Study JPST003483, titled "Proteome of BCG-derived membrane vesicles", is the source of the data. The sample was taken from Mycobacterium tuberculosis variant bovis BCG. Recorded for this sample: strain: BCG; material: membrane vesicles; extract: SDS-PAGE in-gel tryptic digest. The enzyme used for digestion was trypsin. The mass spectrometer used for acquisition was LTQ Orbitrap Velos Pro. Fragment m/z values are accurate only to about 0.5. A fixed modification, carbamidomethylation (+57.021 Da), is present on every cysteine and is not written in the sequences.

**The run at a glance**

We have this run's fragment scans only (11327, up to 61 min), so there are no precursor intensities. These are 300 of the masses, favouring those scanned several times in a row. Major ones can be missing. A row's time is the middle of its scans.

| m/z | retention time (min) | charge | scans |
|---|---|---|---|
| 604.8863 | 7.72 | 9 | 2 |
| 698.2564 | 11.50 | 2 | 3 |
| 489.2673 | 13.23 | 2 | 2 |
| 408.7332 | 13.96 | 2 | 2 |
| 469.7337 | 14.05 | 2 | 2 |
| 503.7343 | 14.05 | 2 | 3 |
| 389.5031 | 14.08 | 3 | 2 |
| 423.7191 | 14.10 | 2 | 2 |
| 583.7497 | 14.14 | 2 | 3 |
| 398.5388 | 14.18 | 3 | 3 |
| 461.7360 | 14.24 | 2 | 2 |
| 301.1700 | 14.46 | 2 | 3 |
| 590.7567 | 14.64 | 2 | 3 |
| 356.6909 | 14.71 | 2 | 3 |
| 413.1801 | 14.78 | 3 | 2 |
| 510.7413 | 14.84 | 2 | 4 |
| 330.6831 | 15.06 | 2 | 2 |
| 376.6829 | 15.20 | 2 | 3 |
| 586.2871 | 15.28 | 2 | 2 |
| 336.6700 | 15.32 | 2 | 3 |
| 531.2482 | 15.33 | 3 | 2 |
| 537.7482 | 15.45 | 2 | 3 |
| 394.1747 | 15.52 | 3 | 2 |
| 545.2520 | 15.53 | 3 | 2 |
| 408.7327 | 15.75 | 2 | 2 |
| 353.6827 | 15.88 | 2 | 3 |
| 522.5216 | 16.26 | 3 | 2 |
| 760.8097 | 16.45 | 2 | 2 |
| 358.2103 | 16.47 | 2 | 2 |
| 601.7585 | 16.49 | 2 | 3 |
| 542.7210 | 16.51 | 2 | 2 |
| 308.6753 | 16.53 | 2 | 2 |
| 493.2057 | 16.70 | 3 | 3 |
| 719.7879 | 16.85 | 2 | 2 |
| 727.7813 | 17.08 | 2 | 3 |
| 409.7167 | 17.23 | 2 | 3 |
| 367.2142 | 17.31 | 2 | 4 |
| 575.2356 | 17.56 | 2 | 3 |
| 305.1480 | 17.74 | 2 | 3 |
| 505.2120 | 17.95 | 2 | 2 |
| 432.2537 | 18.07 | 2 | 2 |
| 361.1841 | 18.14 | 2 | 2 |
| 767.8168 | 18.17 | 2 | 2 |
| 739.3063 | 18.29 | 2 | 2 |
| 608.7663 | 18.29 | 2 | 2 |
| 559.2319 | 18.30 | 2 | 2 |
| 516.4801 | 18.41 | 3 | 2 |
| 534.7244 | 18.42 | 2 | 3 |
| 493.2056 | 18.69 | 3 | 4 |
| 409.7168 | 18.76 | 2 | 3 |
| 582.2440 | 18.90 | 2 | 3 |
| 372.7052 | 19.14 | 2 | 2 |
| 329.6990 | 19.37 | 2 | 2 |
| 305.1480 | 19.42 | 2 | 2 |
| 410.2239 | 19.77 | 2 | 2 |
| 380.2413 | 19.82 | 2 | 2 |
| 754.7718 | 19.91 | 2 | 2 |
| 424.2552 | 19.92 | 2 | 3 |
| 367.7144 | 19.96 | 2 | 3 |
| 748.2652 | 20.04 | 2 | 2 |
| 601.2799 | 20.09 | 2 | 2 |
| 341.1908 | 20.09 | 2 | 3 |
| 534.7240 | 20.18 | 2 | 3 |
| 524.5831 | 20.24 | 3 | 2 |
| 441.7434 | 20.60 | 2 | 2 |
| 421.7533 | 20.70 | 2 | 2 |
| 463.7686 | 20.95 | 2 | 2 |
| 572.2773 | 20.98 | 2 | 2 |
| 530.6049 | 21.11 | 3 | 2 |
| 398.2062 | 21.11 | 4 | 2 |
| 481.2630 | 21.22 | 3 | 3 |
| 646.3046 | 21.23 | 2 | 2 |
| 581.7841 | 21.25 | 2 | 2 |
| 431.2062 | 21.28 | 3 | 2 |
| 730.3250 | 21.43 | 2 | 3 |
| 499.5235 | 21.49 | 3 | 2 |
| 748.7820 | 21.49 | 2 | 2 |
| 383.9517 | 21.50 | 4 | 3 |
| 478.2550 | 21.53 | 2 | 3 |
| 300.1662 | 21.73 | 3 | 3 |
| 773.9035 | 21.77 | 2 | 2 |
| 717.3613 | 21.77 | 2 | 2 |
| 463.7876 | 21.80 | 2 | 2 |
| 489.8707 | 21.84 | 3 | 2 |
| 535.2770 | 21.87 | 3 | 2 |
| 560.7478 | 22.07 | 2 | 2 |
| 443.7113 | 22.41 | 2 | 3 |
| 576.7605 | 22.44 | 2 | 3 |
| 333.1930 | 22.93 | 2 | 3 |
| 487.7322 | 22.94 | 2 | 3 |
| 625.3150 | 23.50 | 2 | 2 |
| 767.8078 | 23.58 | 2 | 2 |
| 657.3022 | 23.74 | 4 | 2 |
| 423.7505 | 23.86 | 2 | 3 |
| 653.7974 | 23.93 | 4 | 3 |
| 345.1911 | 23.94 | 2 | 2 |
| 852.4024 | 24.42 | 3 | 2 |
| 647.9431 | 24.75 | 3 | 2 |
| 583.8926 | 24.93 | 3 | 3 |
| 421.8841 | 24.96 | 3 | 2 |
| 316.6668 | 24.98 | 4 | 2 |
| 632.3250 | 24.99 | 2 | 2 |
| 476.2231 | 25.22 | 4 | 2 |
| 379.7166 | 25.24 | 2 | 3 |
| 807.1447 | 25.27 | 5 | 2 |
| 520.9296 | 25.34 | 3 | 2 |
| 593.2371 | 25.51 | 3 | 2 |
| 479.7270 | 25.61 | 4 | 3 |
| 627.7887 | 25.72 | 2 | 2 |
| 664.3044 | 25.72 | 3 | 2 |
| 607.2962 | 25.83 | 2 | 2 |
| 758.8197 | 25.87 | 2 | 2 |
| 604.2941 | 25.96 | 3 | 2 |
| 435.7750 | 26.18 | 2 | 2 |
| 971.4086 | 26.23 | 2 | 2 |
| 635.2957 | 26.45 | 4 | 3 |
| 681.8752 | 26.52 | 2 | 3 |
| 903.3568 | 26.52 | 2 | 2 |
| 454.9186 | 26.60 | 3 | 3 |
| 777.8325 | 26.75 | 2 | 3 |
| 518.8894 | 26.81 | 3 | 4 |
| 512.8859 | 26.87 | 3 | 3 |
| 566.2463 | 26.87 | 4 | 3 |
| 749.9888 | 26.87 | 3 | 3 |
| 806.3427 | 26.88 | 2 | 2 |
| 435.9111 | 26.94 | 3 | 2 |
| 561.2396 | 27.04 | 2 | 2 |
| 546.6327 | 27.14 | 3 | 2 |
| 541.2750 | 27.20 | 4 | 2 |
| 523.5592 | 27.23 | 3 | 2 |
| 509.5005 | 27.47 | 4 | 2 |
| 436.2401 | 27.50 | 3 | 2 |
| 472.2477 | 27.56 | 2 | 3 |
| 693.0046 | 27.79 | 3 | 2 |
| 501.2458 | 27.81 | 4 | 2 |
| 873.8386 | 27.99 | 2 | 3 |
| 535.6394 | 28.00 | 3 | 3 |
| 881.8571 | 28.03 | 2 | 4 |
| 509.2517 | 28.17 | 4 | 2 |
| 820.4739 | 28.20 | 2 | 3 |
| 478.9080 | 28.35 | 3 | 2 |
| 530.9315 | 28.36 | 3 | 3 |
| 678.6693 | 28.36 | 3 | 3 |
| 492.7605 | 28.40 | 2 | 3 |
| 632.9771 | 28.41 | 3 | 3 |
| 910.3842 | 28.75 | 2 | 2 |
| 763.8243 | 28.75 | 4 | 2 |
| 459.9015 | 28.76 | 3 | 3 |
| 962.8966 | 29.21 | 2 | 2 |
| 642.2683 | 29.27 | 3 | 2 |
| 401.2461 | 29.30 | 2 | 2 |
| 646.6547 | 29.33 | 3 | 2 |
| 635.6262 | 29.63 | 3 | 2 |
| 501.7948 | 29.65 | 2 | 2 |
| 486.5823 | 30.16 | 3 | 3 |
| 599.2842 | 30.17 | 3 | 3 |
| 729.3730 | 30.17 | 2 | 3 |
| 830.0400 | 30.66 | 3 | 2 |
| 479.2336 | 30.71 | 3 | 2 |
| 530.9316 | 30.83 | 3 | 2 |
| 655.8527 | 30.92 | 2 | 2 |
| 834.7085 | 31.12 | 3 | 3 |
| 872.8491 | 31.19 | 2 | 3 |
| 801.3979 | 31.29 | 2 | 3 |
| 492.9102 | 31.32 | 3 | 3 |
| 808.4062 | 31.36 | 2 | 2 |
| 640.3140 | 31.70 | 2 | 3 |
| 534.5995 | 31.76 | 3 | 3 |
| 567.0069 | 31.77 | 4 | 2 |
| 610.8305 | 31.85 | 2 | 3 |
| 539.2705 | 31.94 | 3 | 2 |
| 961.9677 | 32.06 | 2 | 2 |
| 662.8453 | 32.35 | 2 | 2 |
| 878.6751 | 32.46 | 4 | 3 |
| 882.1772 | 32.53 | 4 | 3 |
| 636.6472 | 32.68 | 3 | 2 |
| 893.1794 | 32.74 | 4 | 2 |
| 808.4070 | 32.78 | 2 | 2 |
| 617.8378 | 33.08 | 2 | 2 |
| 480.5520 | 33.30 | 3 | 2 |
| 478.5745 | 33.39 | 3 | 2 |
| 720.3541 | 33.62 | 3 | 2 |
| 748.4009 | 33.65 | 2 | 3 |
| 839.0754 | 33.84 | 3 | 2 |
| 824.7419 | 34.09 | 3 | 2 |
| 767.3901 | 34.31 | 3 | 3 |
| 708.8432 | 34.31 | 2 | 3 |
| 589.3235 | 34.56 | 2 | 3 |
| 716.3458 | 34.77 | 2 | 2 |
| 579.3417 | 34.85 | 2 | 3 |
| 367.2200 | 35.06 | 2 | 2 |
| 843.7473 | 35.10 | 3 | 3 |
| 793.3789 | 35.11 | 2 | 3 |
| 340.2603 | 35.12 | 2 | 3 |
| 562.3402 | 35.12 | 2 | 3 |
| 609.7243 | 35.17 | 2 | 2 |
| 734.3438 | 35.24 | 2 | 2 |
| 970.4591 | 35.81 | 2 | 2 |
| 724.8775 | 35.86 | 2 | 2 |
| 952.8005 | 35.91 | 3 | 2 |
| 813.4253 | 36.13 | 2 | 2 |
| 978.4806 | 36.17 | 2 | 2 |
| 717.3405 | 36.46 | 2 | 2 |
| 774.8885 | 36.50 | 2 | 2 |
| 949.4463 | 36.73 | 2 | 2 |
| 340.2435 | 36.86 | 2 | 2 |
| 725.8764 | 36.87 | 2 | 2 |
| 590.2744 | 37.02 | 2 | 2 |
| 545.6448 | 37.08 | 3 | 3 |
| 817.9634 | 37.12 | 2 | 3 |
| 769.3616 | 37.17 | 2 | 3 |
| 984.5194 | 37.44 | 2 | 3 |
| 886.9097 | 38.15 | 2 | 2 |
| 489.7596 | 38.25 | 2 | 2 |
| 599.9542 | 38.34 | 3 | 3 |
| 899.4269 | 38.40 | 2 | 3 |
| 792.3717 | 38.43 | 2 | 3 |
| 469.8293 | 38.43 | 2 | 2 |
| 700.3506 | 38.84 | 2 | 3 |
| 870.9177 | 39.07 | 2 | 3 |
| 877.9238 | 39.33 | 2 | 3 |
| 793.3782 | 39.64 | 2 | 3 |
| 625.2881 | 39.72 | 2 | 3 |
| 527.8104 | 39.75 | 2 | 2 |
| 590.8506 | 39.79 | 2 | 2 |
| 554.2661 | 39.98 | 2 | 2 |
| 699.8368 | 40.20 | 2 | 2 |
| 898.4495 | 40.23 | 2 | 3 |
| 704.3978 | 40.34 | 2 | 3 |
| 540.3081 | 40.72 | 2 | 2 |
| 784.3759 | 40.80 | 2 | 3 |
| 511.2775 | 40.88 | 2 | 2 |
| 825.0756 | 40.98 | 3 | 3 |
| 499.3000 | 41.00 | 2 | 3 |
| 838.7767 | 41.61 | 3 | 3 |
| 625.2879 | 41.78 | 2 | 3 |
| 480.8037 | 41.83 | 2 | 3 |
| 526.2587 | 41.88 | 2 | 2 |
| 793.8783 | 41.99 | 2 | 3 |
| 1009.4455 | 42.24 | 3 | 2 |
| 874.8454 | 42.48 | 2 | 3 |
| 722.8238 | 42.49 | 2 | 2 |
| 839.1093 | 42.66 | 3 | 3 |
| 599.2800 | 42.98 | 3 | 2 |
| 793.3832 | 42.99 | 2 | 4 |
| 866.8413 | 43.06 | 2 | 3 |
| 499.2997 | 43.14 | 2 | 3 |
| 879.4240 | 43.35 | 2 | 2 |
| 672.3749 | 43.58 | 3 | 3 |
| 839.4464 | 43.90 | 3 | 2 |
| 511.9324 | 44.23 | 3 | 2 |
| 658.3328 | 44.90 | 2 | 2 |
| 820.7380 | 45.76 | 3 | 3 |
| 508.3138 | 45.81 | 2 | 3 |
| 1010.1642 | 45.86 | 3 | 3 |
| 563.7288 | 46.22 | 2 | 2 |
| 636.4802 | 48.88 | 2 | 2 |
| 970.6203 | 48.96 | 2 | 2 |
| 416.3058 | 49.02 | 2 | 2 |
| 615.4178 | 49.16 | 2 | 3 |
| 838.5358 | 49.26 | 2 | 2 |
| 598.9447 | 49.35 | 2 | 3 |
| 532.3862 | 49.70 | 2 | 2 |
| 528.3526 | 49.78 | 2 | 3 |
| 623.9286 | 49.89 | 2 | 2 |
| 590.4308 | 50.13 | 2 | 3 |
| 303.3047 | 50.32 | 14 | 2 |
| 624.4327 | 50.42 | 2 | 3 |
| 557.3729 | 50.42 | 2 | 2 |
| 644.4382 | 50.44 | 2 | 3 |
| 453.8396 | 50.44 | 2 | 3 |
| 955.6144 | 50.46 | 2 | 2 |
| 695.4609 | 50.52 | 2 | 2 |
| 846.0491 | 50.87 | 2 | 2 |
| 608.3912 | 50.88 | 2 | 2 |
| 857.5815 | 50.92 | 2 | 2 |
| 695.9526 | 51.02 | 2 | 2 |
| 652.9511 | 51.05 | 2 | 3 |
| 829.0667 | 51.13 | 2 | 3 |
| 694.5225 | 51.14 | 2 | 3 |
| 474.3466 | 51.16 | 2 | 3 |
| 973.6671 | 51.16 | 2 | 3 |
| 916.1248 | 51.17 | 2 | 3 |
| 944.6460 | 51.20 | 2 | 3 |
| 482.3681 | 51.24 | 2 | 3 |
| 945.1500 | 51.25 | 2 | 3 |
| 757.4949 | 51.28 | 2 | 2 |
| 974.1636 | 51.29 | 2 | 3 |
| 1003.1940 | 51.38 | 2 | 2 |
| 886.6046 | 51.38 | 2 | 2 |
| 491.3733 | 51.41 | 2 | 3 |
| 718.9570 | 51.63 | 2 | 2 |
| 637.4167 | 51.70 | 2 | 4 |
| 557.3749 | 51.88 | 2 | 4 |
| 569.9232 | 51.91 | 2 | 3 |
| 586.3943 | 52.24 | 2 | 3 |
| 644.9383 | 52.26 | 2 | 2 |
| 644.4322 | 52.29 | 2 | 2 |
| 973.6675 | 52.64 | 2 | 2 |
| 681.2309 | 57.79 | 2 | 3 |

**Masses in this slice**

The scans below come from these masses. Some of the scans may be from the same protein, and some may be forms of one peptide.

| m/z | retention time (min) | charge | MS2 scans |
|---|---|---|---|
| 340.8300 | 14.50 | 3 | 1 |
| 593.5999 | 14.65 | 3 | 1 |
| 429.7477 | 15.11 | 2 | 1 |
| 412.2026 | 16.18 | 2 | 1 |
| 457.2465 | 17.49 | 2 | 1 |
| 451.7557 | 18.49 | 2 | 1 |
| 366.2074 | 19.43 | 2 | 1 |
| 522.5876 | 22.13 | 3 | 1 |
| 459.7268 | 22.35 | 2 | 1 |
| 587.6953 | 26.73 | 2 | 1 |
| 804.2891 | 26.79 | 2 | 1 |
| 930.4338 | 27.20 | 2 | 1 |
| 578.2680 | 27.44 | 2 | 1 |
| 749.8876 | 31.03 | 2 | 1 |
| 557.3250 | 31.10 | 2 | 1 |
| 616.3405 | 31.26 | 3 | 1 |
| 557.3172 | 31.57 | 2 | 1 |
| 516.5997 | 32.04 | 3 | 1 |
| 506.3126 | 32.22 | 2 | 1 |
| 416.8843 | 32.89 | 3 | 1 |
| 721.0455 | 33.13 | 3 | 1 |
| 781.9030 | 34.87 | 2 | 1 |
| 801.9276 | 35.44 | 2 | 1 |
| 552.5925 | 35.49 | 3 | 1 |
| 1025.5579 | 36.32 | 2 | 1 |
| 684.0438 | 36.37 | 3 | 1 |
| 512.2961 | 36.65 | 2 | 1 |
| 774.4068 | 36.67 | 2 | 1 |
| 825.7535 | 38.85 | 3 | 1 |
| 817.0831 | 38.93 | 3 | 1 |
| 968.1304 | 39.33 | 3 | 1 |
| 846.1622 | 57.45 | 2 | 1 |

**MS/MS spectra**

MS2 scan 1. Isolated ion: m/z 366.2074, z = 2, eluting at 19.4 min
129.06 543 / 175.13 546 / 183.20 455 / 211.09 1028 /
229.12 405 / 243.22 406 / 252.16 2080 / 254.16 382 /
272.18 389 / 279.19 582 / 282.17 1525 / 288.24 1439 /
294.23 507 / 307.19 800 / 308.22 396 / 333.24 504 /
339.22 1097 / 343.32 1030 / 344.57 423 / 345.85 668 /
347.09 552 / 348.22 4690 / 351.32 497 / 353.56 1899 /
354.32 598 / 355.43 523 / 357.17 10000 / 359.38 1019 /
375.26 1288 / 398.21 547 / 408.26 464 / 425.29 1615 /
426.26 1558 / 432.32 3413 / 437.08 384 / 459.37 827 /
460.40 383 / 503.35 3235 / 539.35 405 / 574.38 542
Ranked matches: {"EVAGSLR": "fairly confident, 90%"}
From: ATP synthase subunit alpha (atpA, P9WPU7)
Fragment matches: 432.32 -> y4, 503.35 -> y5, 252.16 -> y5++, 282.17 -> b3-H2O, 288.24 -> y2, 375.26 -> y3, 339.22 -> b4-H2O, 211.09 -> b2-H2O, 175.13 -> y1, 229.12 -> b2, 539.35 -> b6-H2O, 272.18 -> a3

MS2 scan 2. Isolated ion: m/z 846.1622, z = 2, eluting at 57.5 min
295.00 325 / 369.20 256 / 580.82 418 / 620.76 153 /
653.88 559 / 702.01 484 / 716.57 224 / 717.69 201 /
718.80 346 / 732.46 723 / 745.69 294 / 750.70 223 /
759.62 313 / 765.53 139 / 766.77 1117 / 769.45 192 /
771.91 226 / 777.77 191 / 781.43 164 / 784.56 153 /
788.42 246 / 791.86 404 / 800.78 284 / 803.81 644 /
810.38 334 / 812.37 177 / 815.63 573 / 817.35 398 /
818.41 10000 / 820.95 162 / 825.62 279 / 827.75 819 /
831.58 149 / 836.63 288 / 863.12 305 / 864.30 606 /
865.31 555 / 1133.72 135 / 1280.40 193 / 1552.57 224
Ranked matches: unknown

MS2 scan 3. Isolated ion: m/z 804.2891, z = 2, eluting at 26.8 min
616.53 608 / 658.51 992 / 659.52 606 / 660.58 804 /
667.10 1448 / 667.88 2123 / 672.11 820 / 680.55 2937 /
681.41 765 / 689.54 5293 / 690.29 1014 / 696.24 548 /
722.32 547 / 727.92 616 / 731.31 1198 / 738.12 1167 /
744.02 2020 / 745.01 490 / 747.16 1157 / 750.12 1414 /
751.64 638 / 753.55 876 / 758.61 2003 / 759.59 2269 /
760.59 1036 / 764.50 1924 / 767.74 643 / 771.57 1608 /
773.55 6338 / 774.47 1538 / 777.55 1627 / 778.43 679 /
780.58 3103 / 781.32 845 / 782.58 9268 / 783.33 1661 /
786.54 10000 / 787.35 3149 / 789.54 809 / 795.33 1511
Ranked matches: no peptide assigned

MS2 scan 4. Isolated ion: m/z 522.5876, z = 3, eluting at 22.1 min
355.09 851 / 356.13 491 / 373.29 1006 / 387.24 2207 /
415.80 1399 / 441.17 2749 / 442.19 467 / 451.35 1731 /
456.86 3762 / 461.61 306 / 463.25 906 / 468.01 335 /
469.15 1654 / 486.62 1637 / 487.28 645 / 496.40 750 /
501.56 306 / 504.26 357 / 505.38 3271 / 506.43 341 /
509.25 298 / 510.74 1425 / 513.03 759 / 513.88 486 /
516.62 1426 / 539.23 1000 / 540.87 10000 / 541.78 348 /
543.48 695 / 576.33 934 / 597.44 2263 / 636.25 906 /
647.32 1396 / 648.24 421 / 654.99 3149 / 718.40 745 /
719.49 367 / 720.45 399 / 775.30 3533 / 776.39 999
Ranked matches: {"QEDIAPHGAALQCR": "confident, 99%"}
From: Pyruvate carboxylase (cfiB, A0A045HFE3)
Fragment matches: 540.87 -> y10++, 456.86 -> y8++, 775.30 -> y7, 505.38 -> y9++, 654.99 -> y12++, 597.44 -> y11++, 387.24 -> b7-H2O++, 451.35 -> b9-H2O++, 469.15 -> b4-NH3, 516.62 -> p-H2O+++, 415.80 -> b8-H2O++, 647.32 -> y5, 373.29 -> b3, 539.23 -> b5-H2O, 776.39 -> y7 13C, 576.33 -> y4, 463.25 -> y3, 636.25 -> b6-H2O, 355.09 -> b3-H2O, 718.40 -> y6, 648.24 -> y5 13C

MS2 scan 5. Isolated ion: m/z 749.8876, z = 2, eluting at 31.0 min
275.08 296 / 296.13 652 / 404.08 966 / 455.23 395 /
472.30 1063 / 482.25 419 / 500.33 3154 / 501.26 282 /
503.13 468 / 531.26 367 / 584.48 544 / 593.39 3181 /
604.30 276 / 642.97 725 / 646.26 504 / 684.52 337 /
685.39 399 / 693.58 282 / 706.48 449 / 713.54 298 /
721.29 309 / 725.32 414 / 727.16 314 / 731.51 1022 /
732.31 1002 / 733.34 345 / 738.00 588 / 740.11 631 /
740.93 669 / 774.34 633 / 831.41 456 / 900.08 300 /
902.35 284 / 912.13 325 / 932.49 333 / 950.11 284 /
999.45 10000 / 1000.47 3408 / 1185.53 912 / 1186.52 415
Ranked matches: {"ITVWPQGADIQDR": "confident, 99%"}
From: Uncharacterized lipoprotein Rv2585c (Rv2585c, P9WL77) (or a close relative)
Fragment matches: 999.45 -> y9, 1000.47 -> y9 13C, 593.39 -> y10++, 500.33 -> b4 or y9++, 472.30 -> a4, 1185.53 -> y10, 642.97 -> y11++, 740.93 -> p-H2O++, 296.13 -> b3-H2O, 774.34 -> y7, 646.26 -> y5, 482.25 -> b4-H2O, 1186.52 -> y10 13C, 725.32 -> b6, 531.26 -> y4, 902.35 -> y8

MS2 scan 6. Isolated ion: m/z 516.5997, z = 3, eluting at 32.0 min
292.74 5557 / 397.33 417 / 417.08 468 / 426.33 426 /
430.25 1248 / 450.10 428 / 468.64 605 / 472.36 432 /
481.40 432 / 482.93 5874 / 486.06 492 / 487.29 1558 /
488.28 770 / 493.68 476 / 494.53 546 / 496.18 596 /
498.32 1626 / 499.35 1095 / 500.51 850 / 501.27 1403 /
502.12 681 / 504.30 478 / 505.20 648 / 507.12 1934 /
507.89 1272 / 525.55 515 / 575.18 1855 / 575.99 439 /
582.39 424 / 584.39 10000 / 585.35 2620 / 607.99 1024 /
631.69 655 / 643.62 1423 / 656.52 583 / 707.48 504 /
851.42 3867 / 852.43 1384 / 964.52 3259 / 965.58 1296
Ranked matches: {"VYAPFESGLPGPTGR": "confident, 99%"}
From: Pyruvate carboxylase (cfiB, A0A045HFE3)
Fragment matches: 584.39 -> y6, 482.93 -> b9++, 292.74 -> y6++, 851.42 -> b8, 964.52 -> b9, 585.35 -> y6 13C, 487.29 -> y5, 643.62 -> y13++, 852.43 -> b8 13C, 965.58 -> b9 13C, 430.25 -> y4, 607.99 -> y12++, 707.48 -> b6, 486.06 -> y10++, 426.33 -> b8++

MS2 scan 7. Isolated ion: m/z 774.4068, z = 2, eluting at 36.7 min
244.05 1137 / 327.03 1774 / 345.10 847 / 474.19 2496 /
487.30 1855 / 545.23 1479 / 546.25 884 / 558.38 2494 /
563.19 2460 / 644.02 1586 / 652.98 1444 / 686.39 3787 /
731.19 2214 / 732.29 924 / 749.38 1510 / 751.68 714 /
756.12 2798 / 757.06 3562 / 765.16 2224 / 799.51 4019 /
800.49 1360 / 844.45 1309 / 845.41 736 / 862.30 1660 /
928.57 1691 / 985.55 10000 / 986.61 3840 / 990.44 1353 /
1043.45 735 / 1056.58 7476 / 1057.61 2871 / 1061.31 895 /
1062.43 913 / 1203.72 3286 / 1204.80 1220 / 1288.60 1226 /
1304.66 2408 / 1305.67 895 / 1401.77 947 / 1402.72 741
Ranked matches: {"DQTFAGEIQANLLK": "confident, 99%"}
From: Probable arabinosyltransferase C (embC, P9WNL5)
Fragment matches: 985.55 -> y9, 1056.58 -> y10, 799.51 -> y7, 986.61 -> y9 13C, 686.39 -> y6, 1203.72 -> y11, 1057.61 -> y10 13C, 474.19 -> b4-H2O, 558.38 -> y5, 563.19 -> b5, 1304.66 -> y12, 487.30 -> y4, 327.03 -> b3-H2O, 928.57 -> y8, 862.30 -> b8, 644.02 -> y12-H2O++, 749.38 -> b7, 545.23 -> b5-H2O, 652.98 -> y12++, 800.49 -> y7 13C, 990.44 -> b9, 844.45 -> b8-H2O, 1288.60 -> b12, 1204.80 -> y11 13C, 244.05 -> b2, 1401.77 -> b13, 1305.67 -> y12 13C, 345.10 -> b3, 1402.72 -> b13 13C, 1043.45 -> b10-H2O

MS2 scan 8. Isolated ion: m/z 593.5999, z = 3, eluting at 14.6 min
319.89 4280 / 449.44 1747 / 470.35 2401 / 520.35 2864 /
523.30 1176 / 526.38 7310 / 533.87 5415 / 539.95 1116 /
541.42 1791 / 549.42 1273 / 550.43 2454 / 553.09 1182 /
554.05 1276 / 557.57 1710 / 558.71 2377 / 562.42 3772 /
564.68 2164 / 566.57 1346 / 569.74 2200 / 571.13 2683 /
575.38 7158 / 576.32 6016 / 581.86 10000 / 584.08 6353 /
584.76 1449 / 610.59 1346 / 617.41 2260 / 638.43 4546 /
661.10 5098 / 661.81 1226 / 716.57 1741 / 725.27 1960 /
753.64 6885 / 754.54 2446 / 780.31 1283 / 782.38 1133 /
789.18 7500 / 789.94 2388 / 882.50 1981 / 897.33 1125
Ranked matches: {"SDAGQTGHGAN[Deamidated]GSPAGTHR": "fairly confident, 95%"}
From: ATP-dependent zinc metalloprotease FtsH (ftsH, P9WQN3)
Fragment matches: 581.86 -> y12++, 789.18 -> y17++, 526.38 -> y17+++, 753.64 -> y16++, 661.10 -> y14++, 638.43 -> y6, 319.89 -> y6++, 562.42 -> b13-H2O++, 470.35 -> y4, 617.41 -> b7, 882.50 -> b10, 541.42 -> y5, 449.44 -> y9++, 610.59 -> y13++, 782.38 -> y8

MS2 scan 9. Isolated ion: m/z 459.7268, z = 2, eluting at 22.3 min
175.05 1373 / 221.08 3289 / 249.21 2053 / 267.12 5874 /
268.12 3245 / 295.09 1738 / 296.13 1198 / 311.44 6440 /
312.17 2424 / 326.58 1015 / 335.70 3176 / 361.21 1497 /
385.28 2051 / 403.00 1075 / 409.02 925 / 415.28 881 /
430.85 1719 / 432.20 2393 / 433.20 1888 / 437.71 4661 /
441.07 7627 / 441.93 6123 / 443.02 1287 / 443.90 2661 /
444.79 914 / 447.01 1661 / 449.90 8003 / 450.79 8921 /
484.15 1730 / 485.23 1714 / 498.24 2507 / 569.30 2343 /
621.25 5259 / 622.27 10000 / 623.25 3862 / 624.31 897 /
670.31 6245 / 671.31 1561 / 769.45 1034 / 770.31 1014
Ranked matches: {"TFTAHADR": "confident, 99%"}
From: Probable arabinosyltransferase C (embC, P9WNL5)
Fragment matches: 450.79 -> p-H2O++, 670.31 -> y6, 221.08 -> a2, 335.70 -> y6++, 498.24 -> y4, 569.30 -> y5, 249.21 -> b2, 671.31 -> y6 13C, 361.21 -> y3, 175.05 -> y1

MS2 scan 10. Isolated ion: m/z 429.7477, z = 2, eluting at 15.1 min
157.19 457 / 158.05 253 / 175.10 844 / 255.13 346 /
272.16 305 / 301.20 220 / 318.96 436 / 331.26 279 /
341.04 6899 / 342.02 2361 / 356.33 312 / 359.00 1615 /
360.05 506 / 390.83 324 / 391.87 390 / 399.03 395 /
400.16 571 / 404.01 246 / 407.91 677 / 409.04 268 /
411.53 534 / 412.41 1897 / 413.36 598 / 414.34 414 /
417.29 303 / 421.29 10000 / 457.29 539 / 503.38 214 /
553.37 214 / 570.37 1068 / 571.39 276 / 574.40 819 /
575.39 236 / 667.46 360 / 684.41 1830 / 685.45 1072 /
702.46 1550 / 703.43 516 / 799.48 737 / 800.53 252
Ranked matches: {"RQATLNR": "confident, 98%"}
From: Pyruvate carboxylase (cfiB, A0A045HFE3)
Fragment matches: 684.41 -> b6, 702.46 -> y6, 685.45 -> b6 13C, 570.37 -> b5, 175.10 -> y1, 574.40 -> y5, 457.29 -> b4, 703.43 -> y6 13C, 157.19 -> y1-H2O, 667.46 -> b6-NH3, 356.33 -> b3, 272.16 -> y2-NH3, 571.39 -> b5 13C, 575.39 -> y5 13C, 553.37 -> b5-NH3, 503.38 -> y4

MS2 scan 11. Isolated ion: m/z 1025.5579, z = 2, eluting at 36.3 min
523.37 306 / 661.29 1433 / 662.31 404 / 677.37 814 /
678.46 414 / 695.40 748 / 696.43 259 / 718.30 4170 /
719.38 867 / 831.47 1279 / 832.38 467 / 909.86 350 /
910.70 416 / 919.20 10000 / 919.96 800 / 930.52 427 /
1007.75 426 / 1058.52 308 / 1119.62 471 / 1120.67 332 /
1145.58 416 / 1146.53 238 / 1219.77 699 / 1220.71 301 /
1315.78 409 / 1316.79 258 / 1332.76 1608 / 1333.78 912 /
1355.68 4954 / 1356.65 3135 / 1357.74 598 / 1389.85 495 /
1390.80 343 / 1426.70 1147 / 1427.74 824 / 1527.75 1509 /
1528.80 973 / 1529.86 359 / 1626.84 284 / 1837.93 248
Ranked matches: {"NVPLVTAPLSQVLGPTCQR": "confident, 99%"}
From: Probable arabinosyltransferase C (embC, P9WNL5)
Fragment matches: 919.20 -> y17++, 1355.68 -> y12, 718.30 -> y6, 1356.65 -> y12 13C, 1332.76 -> b13, 1527.75 -> y14, 661.29 -> y5, 831.47 -> y7, 1426.70 -> y13, 1528.80 -> y14 13C, 1333.78 -> b13 13C, 719.38 -> y6 13C, 1427.74 -> y13 13C, 677.37 -> b7-H2O, 695.40 -> b7, 1219.77 -> b12, 1389.85 -> b14, 832.38 -> y7 13C, 930.52 -> y8, 1145.58 -> y10, 1315.78 -> b13-NH3, 662.31 -> y5 13C, 1390.80 -> b14 13C, 1120.67 -> b11, 1058.52 -> y9, 523.37 -> b5, 1220.71 -> b12 13C, 1626.84 -> y15, 696.43 -> b7 13C, 1316.79 -> b13-NH3 13C, 1146.53 -> y10 13C

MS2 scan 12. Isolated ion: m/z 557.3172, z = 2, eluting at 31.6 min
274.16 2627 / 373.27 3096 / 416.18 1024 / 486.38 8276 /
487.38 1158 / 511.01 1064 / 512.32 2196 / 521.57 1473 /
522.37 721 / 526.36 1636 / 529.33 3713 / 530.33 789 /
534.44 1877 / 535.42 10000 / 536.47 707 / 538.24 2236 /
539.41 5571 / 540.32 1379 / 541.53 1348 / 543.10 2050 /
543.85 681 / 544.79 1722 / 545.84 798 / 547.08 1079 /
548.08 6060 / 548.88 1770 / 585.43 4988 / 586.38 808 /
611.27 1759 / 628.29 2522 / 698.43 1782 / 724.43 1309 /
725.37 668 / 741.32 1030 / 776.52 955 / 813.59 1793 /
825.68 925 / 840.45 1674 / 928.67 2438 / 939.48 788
Ranked matches: {"ANDDLVLVVR": "confident, 99%"}
From: Probable arabinosyltransferase C (embC, P9WNL5)
Fragment matches: 486.38 -> y4, 548.08 -> p-H2O++, 585.43 -> y5, 529.33 -> b5, 373.27 -> y3, 274.16 -> y2, 628.29 -> b6, 928.67 -> y8, 813.59 -> y7, 698.43 -> y6, 611.27 -> b6-NH3, 840.45 -> b8, 724.43 -> b7-NH3, 487.38 -> y4 13C, 741.32 -> b7, 416.18 -> b4, 586.38 -> y5 13C, 530.33 -> b5 13C, 939.48 -> b9, 725.37 -> b7-NH3 13C

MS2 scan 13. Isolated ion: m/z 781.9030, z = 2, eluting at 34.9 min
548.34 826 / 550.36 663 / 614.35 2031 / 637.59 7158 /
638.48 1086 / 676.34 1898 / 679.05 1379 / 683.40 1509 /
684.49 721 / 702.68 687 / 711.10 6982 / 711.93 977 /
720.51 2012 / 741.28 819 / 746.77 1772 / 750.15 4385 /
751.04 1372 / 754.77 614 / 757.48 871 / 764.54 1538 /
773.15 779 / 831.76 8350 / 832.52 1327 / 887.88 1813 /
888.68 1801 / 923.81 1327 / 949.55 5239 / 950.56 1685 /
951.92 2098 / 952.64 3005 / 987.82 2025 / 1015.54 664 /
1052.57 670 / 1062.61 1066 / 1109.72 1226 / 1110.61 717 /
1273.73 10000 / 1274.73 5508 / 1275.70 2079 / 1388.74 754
Ranked matches: {"AAM[Oxidation]PNICLQM[Oxidation]LLR": "fairly confident, 90%"}
From: Pyruvate carboxylase (cfiB, A0A045HFE3)
Fragment matches: 1273.73 -> y10, 637.59 -> y10++, 711.10 -> y11++, 1274.73 -> y10 13C, 949.55 -> y7, 614.35 -> b6, 676.34 -> y5, 746.77 -> y12++, 950.56 -> y7 13C, 1062.61 -> y8, 548.34 -> y4, 773.15 -> p-H2O++, 1388.74 -> b12, 1015.54 -> b9

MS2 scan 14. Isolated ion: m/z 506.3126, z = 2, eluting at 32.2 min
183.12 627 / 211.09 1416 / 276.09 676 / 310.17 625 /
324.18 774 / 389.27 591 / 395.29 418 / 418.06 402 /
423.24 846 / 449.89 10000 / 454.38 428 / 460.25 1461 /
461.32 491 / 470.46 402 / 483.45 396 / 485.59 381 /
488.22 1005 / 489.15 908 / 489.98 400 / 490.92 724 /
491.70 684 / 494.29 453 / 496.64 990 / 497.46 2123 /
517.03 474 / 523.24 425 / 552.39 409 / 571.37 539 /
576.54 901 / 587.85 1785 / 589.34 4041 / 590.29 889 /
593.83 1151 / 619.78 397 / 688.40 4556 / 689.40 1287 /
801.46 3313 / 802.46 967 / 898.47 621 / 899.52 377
Ranked matches: {"LPIVEAITR": "confident, 99%"}
From: DUF7847 domain-containing protein (J8J21_03330, A0ABD4PYA3)
Fragment matches: 449.89 -> y8++, 688.40 -> y6, 589.34 -> y5, 801.46 -> y7, 497.46 -> p-H2O++, 460.25 -> y4, 211.09 -> b2, 689.40 -> y6 13C, 802.46 -> y7 13C, 590.29 -> y5 13C, 423.24 -> b4, 324.18 -> b3, 276.09 -> y2, 183.12 -> a2, 898.47 -> y8, 389.27 -> y3, 571.37 -> y5-H2O, 461.32 -> y4 13C, 395.29 -> a4, 552.39 -> b5, 899.52 -> y8 13C

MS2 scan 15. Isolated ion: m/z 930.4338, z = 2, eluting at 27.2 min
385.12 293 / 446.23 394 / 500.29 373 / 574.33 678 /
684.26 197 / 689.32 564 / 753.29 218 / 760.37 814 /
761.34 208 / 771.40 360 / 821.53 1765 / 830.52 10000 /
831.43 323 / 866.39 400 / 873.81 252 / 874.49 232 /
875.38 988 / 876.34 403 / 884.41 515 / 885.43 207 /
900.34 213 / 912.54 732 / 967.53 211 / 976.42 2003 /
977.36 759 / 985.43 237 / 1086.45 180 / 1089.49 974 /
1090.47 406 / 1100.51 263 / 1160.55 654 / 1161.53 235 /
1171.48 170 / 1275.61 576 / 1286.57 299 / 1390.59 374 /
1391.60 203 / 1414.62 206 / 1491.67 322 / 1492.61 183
Ranked matches: {"LSPATDDALTDADGAAEAR": "confident, 99%"}
From: Uncharacterized lipoprotein Rv2585c (Rv2585c, P9WL77) (or a close relative)
Fragment matches: 830.52 -> y17++, 976.42 -> y10, 821.53 -> y17-H2O++, 875.38 -> y9, 1089.49 -> y11, 760.37 -> y8, 977.36 -> y10 13C, 574.33 -> y6, 1160.55 -> y12, 1275.61 -> y13, 689.32 -> y7, 884.41 -> b9, 1090.47 -> y11 13C, 876.34 -> y9 13C, 866.39 -> b9-H2O, 446.23 -> y4, 1390.59 -> y14, 500.29 -> y5-NH3, 771.40 -> b8, 1491.67 -> y15, 1286.57 -> b13, 1100.51 -> b11, 873.81 -> y18++, 985.43 -> b10, 1161.53 -> y12 13C, 753.29 -> b8-H2O, 967.53 -> b10-H2O, 761.34 -> y8 13C, 885.43 -> b9 13C, 1414.62 -> b15, 1391.60 -> y14 13C, 1492.61 -> y15 13C, 1171.48 -> b12

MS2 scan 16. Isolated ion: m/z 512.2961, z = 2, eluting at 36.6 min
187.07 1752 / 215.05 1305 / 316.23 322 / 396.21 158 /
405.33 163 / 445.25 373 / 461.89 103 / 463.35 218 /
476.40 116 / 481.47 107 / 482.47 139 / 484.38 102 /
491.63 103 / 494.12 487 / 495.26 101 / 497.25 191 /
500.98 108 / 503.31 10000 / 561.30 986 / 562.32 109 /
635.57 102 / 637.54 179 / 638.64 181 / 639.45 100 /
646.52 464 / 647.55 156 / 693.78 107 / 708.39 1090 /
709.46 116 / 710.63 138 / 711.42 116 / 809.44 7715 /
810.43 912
Ranked matches: {"TLTFPGFLK": "fairly confident, 95%"}
From: DNA topoisomerase 1 (topA, P9WG49)
Fragment matches: 503.31 -> p-H2O++, 809.44 -> y7, 187.07 -> a2, 215.05 -> b2, 708.39 -> y6, 561.30 -> y5, 810.43 -> y7 13C, 445.25 -> b4-H2O, 316.23 -> b3, 463.35 -> b4, 709.46 -> y6 13C, 562.32 -> y5 13C

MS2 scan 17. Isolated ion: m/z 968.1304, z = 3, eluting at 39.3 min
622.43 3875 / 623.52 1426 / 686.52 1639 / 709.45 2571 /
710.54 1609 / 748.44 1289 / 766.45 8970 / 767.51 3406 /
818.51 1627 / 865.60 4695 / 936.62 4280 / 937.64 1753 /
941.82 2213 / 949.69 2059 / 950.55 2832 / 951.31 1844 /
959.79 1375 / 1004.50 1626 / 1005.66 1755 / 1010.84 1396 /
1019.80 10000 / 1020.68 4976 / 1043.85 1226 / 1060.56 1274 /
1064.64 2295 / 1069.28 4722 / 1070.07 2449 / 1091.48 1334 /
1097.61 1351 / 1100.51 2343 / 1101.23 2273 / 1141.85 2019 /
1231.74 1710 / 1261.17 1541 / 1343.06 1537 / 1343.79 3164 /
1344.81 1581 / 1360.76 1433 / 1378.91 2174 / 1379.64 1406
Ranked matches: {"IVSFDAAGGWNIEEEGYQAVGSGSLFAK": "fairly confident, 90%"}
From: Proteasome subunit beta (prcB, P9WHT9)
Fragment matches: 1019.80 -> b19++, 766.45 -> y8, 1069.28 -> b20++, 865.60 -> y9, 936.62 -> y10, 622.43 -> y6, 767.51 -> y8 13C, 709.45 -> y7, 1100.51 -> b11-H2O or y21++, 1064.64 -> y11, 1378.91 -> b27++, 937.64 -> y10 13C, 1231.74 -> b12, 686.52 -> b7-H2O, 818.51 -> b9, 1004.50 -> b10, 1343.06 -> b26++, 1360.76 -> b13, 623.52 -> y6 13C, 1097.61 -> b21++, 748.44 -> y8-H2O

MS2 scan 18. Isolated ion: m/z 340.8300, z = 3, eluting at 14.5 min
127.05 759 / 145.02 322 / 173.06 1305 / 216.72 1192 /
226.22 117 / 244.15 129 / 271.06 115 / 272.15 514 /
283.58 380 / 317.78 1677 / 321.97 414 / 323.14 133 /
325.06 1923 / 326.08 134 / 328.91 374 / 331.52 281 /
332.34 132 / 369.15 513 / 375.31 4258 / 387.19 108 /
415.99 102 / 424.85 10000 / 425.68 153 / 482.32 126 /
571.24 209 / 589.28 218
Ranked matches: {"GDVDSDTRR": "confident, 99%"}
From: ATP synthase subunit alpha (atpA, P9WPU7)
Fragment matches: 424.85 -> y7++, 375.31 -> y6++, 317.78 -> y5++, 173.06 -> b2, 216.72 -> y3++, 272.15 -> b3, 369.15 -> b4-H2O, 321.97 -> y8+++, 283.58 -> y7+++, 145.02 -> a2, 589.28 -> b6, 571.24 -> b6-H2O, 387.19 -> b4

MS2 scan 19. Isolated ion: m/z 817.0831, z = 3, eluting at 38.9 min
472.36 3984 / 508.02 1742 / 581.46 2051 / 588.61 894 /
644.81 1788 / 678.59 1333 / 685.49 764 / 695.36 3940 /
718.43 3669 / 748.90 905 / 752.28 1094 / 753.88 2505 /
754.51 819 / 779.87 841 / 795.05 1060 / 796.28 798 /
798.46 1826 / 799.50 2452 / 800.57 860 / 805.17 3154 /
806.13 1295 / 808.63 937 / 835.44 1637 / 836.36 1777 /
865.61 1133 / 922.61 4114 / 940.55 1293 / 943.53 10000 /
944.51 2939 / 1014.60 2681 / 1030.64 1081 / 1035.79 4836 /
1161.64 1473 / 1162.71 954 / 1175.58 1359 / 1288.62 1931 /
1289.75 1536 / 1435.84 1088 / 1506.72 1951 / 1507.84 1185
Ranked matches: {"TDYPSAGIEQLIFAPQGSLAQSR": "fairly confident, 90%"}
From: Uncharacterized lipoprotein Rv2585c (Rv2585c, P9WL77) (or a close relative)
Fragment matches: 943.53 -> y9, 1035.79 -> y20++, 472.36 -> y9++, 718.43 -> y7, 944.51 -> y9 13C, 1014.60 -> y10, 753.88 -> b14++, 581.46 -> y11++, 1506.72 -> b14, 1288.62 -> b12, 644.81 -> b12++, 508.02 -> y10++, 1289.75 -> b12 13C, 1161.64 -> y11, 1175.58 -> b11, 1507.84 -> b14 13C, 1435.84 -> b13, 1030.64 -> b20++, 1162.71 -> y11 13C, 588.61 -> b11++, 685.49 -> y13-H2O++

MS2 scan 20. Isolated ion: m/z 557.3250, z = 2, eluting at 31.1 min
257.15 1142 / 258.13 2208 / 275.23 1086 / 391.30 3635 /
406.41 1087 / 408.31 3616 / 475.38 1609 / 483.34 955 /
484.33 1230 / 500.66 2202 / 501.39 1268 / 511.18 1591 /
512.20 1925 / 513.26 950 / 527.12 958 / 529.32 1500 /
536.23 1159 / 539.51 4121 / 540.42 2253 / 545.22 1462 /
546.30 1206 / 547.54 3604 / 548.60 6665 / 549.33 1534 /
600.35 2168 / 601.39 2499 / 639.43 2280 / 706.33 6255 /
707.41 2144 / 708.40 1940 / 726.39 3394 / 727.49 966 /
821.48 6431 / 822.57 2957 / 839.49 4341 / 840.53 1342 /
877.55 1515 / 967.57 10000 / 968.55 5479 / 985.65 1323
Ranked matches: none found

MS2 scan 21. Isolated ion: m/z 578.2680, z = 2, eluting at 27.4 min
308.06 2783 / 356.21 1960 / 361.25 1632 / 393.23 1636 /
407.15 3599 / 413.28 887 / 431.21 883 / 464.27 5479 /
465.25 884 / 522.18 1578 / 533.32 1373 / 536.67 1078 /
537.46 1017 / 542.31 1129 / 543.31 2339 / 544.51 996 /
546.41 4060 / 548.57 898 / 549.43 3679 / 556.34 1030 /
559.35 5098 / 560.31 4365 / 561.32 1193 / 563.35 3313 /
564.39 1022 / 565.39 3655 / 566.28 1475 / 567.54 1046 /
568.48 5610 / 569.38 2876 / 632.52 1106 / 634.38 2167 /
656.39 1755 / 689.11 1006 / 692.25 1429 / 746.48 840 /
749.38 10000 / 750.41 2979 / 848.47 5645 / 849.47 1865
Ranked matches: {"M[Oxidation]CVDAVAFAR": "confident, 99%"}
From: Pyruvate carboxylase (cfiB, A0A045HFE3)
Fragment matches: 749.38 -> y7, 848.47 -> y8, 464.27 -> y4, 407.15 -> b3, 563.35 -> y5, 750.41 -> y7 13C, 308.06 -> b2, 634.38 -> y6, 849.47 -> y8 13C, 393.23 -> y3, 522.18 -> b4, 692.25 -> b6, 564.39 -> y5 13C, 465.25 -> y4 13C

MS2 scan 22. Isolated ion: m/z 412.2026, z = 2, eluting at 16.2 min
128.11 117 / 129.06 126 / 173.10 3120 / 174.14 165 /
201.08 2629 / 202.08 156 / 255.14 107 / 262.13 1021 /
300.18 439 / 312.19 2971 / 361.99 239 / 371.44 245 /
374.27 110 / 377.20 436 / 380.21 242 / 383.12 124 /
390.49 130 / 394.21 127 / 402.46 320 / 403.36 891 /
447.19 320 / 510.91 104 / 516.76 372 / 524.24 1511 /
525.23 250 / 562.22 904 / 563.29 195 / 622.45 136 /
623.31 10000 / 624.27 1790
Ranked matches: {"TVVM[Oxidation]DSR": "confident, 99%"}
From: L,D-transpeptidase 1 (ldtA, O53638)
Fragment matches: 623.31 -> y5, 173.10 -> a2, 312.19 -> y5++, 201.08 -> b2, 624.27 -> y5 13C, 524.24 -> y4, 262.13 -> y2, 562.22 -> b5, 403.36 -> p-H2O++, 300.18 -> b3, 377.20 -> y3, 447.19 -> b4, 525.23 -> y4 13C, 563.29 -> b5 13C

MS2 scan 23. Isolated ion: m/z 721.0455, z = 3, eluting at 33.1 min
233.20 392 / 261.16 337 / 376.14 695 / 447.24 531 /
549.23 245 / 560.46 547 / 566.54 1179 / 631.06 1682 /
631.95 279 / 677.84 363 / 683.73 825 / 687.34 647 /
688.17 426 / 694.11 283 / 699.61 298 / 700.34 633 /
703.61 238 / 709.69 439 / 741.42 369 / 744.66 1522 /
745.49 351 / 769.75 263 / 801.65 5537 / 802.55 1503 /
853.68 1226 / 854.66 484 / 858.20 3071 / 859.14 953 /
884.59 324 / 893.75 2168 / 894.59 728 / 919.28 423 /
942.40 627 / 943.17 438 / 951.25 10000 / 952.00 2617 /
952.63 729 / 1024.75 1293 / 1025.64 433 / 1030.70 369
Ranked matches: {"IFDALNNIESM[Oxidation]RPAIDAVR": "confident, 99%"}
From: Pyruvate carboxylase (cfiB, A0A045HFE3)
Fragment matches: 951.25 -> y17++, 801.65 -> y14++, 858.20 -> y15++, 893.75 -> y16++, 631.06 -> y11++, 744.66 -> y13++, 1024.75 -> y18++, 566.54 -> y10++, 683.73 -> y18+++, 376.14 -> b3, 687.34 -> y12++, 560.46 -> b5, 447.24 -> b4, 233.20 -> a2, 741.42 -> y7, 1030.70 -> b9, 261.16 -> b2

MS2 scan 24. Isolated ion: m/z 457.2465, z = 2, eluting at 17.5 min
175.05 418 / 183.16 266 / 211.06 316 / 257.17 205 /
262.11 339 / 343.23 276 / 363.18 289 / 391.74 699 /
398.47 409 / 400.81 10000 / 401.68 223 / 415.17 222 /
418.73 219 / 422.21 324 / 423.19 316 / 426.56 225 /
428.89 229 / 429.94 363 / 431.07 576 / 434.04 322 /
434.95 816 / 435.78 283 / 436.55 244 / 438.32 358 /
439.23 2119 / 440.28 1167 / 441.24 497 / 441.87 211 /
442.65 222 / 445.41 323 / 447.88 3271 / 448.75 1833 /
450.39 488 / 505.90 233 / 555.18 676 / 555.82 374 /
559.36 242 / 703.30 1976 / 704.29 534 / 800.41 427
Ranked matches: {"LPGSQNAAR": "fairly confident, 95%"}
From: Probable doxorubicin resistance ABC transporter permease protein DrrC (drrC, P9WG21)
Fragment matches: 400.81 -> y8++, 447.88 -> p-H2O++, 703.30 -> y7, 704.29 -> y7 13C, 800.41 -> y8, 175.05 -> y1, 211.06 -> b2, 183.16 -> a2, 559.36 -> y5

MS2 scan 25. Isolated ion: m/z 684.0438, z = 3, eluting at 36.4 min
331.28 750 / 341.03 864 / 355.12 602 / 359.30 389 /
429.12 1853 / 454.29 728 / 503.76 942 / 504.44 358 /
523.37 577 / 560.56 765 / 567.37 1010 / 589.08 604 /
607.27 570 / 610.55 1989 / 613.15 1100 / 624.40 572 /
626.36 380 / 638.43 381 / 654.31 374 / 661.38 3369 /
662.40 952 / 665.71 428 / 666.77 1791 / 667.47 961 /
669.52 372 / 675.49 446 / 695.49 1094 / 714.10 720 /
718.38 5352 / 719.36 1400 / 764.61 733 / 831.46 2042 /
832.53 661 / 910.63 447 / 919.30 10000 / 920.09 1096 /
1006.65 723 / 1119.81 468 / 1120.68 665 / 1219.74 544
The same neutral mass as scan 11, at another charge and at about the same time. Shared peaks include that scan's b5, b7, b11, b12, y5, y6, y7 and y17++.
Ranked matches: {"NVPLVTAPLSQVLGPTCQR": "fairly confident, 90%"}
From: Probable arabinosyltransferase C (embC, P9WNL5)
Fragment matches: 919.30 -> y17++, 718.38 -> y6, 661.38 -> y5, 831.46 -> y7, 610.55 -> b12++, 666.77 -> b13++, 719.36 -> y6 13C, 695.49 -> b7, 662.40 -> y5 13C, 331.28 -> y5++, 714.10 -> y13++, 1120.68 -> b11, 832.53 -> y7 13C, 523.37 -> b5, 624.40 -> b6, 1219.74 -> b12, 669.52 -> y12-H2O++

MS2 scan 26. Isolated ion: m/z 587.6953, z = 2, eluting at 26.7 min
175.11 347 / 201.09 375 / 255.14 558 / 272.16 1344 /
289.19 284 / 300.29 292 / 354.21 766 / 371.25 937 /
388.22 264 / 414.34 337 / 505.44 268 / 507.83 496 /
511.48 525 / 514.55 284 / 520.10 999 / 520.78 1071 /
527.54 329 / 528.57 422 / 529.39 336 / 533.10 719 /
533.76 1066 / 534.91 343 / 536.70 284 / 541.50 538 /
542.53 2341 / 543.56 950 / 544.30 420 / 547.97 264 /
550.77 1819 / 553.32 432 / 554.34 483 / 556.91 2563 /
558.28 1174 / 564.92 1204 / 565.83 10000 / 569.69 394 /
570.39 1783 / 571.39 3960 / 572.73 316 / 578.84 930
Ranked matches: none found

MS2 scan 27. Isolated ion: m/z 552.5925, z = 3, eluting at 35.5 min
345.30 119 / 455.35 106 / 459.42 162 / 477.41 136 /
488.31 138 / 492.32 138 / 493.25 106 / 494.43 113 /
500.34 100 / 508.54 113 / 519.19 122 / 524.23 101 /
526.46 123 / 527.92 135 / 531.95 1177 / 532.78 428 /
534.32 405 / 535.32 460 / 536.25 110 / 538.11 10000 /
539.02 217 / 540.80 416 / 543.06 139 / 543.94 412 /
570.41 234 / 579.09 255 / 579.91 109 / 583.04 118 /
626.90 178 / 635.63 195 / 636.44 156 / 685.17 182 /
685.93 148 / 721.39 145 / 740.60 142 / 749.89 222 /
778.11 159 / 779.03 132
Ranked matches: {"TGEVLSVPVGDGFLGR with an iron(III) ion in place of three protons (+52.911 Da); the site is not settled": "fairly confident, 90%"}
From: ATP synthase subunit alpha (atpA, P9WPU7)
Fragment matches: 535.32 -> y10++, 579.09 -> y11++

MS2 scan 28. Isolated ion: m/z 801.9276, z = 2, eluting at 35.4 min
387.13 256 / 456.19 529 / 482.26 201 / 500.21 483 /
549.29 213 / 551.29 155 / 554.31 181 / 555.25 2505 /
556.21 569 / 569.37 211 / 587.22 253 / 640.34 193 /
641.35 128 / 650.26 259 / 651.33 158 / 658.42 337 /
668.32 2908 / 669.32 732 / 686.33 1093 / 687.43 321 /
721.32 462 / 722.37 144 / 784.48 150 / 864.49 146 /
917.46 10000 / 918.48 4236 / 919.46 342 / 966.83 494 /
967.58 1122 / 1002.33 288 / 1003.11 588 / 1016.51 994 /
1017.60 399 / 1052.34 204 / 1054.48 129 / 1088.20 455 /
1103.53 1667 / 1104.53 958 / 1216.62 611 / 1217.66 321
Ranked matches: {"TGEVLSVPVGDGFLGR": "fairly confident, 90%"}
From: ATP synthase subunit alpha (atpA, P9WPU7)
Fragment matches: 917.46 -> y9, 918.48 -> y9 13C, 668.32 -> b7-H2O, 1103.53 -> y11, 686.33 -> b7, 1016.51 -> y10, 1104.53 -> y11 13C, 1216.62 -> y12, 500.21 -> b5, 721.32 -> y7, 1017.60 -> y10 13C, 687.43 -> b7 13C, 1217.66 -> y12 13C, 387.13 -> b4, 587.22 -> b6, 549.29 -> y5, 569.37 -> b6-H2O, 482.26 -> b5-H2O, 864.49 -> b9-H2O, 722.37 -> y7 13C, 1054.48 -> b11

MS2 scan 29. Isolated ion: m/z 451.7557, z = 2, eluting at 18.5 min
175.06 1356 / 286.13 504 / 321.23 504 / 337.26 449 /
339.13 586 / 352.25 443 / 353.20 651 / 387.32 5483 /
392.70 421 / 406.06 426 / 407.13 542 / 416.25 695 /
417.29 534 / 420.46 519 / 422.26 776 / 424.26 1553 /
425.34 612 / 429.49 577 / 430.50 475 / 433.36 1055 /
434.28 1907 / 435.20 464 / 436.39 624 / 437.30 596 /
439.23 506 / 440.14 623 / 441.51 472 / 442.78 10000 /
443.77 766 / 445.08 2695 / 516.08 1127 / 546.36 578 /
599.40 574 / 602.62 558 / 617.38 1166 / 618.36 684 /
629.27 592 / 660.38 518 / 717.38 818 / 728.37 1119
Ranked matches: {"ERTELVR": "fairly confident, 90%"}
From: Protein translocase subunit SecF (secF, P9WGN9)
Fragment matches: 442.78 -> p-H2O++, 175.06 -> y1, 617.38 -> y5, 516.08 -> b4 or y4, 728.37 -> b6, 629.27 -> b5, 599.40 -> y5-H2O, 286.13 -> b2

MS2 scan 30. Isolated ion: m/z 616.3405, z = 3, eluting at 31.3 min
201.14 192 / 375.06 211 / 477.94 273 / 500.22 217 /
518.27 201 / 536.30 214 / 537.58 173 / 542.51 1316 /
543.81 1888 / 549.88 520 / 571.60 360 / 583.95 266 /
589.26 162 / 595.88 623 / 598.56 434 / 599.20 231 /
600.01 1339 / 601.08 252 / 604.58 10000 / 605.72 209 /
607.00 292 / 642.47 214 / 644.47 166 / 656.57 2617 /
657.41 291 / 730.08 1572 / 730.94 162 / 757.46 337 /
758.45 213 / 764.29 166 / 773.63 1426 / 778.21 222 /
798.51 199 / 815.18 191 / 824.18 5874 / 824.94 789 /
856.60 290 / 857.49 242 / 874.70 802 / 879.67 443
Ranked matches: {"VTTSFIDERPQLLTAR": "confident, 99%"}
From: Pyruvate carboxylase (cfiB, A0A045HFE3)
Fragment matches: 824.18 -> y14++, 656.57 -> y11++, 543.81 -> y14-H2O+++, 730.08 -> y12++, 773.63 -> y13++, 600.01 -> y10++, 542.51 -> y9++, 874.70 -> y15++, 477.94 -> y8++, 536.30 -> b5, 518.27 -> b5-H2O, 798.51 -> y7, 201.14 -> b2

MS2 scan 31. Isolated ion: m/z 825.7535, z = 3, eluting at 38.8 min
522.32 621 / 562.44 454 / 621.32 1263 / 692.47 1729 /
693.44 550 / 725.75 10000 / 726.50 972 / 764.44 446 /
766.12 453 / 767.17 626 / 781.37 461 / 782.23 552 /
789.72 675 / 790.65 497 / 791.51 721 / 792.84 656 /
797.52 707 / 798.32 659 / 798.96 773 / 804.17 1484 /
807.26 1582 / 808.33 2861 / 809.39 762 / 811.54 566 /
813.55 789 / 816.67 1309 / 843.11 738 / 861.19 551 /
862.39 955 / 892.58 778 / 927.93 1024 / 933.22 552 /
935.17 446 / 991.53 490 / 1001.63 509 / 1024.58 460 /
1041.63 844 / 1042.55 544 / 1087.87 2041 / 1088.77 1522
Ranked matches: {"VYITDDYTATGIAGTAAVAVEFAR": "fairly confident, 90%"}
From: Proteasome subunit beta (prcB, P9WHT9)
Fragment matches: 692.47 -> y6, 807.26 -> b16++, 621.32 -> y5, 927.93 -> b19++, 862.39 -> y8, 892.58 -> b18++, 843.11 -> b17++, 791.51 -> y7, 522.32 -> y4, 693.44 -> y6 13C, 1024.58 -> b9-H2O

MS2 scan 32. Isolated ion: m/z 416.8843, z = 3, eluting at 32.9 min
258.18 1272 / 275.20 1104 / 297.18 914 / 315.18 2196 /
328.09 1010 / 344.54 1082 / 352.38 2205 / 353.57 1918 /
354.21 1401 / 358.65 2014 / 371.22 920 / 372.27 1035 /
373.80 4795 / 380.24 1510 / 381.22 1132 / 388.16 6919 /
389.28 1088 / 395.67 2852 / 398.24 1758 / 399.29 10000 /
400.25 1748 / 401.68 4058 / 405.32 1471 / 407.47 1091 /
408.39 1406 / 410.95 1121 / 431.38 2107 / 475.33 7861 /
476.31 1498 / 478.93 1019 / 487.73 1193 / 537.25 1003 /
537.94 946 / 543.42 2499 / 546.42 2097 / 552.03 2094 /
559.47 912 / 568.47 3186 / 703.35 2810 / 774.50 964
Ranked matches: unassigned

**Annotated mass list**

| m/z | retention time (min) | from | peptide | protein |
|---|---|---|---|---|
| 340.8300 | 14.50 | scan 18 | GDVDSDTRR | atpA |
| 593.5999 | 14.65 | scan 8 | SDAGQTGHGAN[Deamidated]GSPAGTHR | ftsH |
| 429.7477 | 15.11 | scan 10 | RQATLNR | cfiB |
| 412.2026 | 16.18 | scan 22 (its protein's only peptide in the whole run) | TVVM[Oxidation]DSR | ldtA (rests on one peptide) |
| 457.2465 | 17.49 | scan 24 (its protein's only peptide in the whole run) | LPGSQNAAR | drrC (rests on one peptide) |
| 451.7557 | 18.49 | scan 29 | ERTELVR | secF |
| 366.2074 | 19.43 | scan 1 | EVAGSLR | atpA |
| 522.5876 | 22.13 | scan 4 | QEDIAPHGAALQCR | cfiB |
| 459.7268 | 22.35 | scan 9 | TFTAHADR | embC |
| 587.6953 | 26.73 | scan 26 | unknown | - |
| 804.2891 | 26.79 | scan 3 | unknown | - |
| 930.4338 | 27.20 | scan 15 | LSPATDDALTDADGAAEAR | Rv2585c (or a close relative) |
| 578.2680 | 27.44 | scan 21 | M[Oxidation]CVDAVAFAR | cfiB |
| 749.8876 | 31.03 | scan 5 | ITVWPQGADIQDR | Rv2585c (or a close relative) |
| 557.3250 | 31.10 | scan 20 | unknown | - |
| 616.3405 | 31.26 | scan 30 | VTTSFIDERPQLLTAR | cfiB |
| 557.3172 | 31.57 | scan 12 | ANDDLVLVVR | embC |
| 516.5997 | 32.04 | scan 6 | VYAPFESGLPGPTGR | cfiB |
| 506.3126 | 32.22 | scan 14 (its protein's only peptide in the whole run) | LPIVEAITR | DUF7847 domain-containing protein (A0ABD4PYA3) (rests on one peptide) |
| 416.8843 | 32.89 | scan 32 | unknown | - |
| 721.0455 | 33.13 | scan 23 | IFDALNNIESM[Oxidation]RPAIDAVR | cfiB |
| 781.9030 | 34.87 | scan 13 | AAM[Oxidation]PNICLQM[Oxidation]LLR | cfiB |
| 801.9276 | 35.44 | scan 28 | TGEVLSVPVGDGFLGR | atpA |
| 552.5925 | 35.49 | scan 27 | TGEVLSVPVGDGFLGR and an iron(III) ion in place of three protons (+52.911 Da), position not fixed by the fragments | atpA |
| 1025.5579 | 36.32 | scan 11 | NVPLVTAPLSQVLGPTCQR | embC |
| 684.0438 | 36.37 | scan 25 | NVPLVTAPLSQVLGPTCQR | embC |
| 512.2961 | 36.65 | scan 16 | TLTFPGFLK | topA |
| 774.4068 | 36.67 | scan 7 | DQTFAGEIQANLLK | embC |
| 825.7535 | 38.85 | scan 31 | VYITDDYTATGIAGTAAVAVEFAR | prcB |
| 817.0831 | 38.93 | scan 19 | TDYPSAGIEQLIFAPQGSLAQSR | Rv2585c (or a close relative) |
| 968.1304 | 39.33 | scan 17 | IVSFDAAGGWNIEEEGYQAVGSGSLFAK | prcB |
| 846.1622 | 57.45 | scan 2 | unknown | - |

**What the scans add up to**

- Scans 1, 18, 27 and 28: 3 peptides of ATP synthase subunit alpha (atpA, P9WPU7). These scans cover residues 94-109, 122-130 and 388-394 of its 549 residues.
- Scans 4, 6, 10, 13, 21, 23 and 30: 7 peptides of Pyruvate carboxylase (cfiB, A0A045HFE3). These scans cover residues 255-264, 328-341, 439-454, 593-605, 637-655, 805-819 and 954-960 of its 1127 residues.
- Scans 5, 15 and 19: 3 peptides of Uncharacterized lipoprotein Rv2585c (Rv2585c, P9WL77). These scans cover residues 268-280, 308-330 and 357-375 of its 557 residues. Each could also come from a close relative.
- Scans 7, 9, 11, 12 and 25: 4 peptides of Probable arabinosyltransferase C (embC, P9WNL5). These scans cover residues 126-154, 156-163 and 490-503 of its 1094 residues.
- Scans 17 and 31: 2 peptides of Proteasome subunit beta (prcB, P9WHT9). These scans cover residues 91-114 and 177-204 of its 291 residues.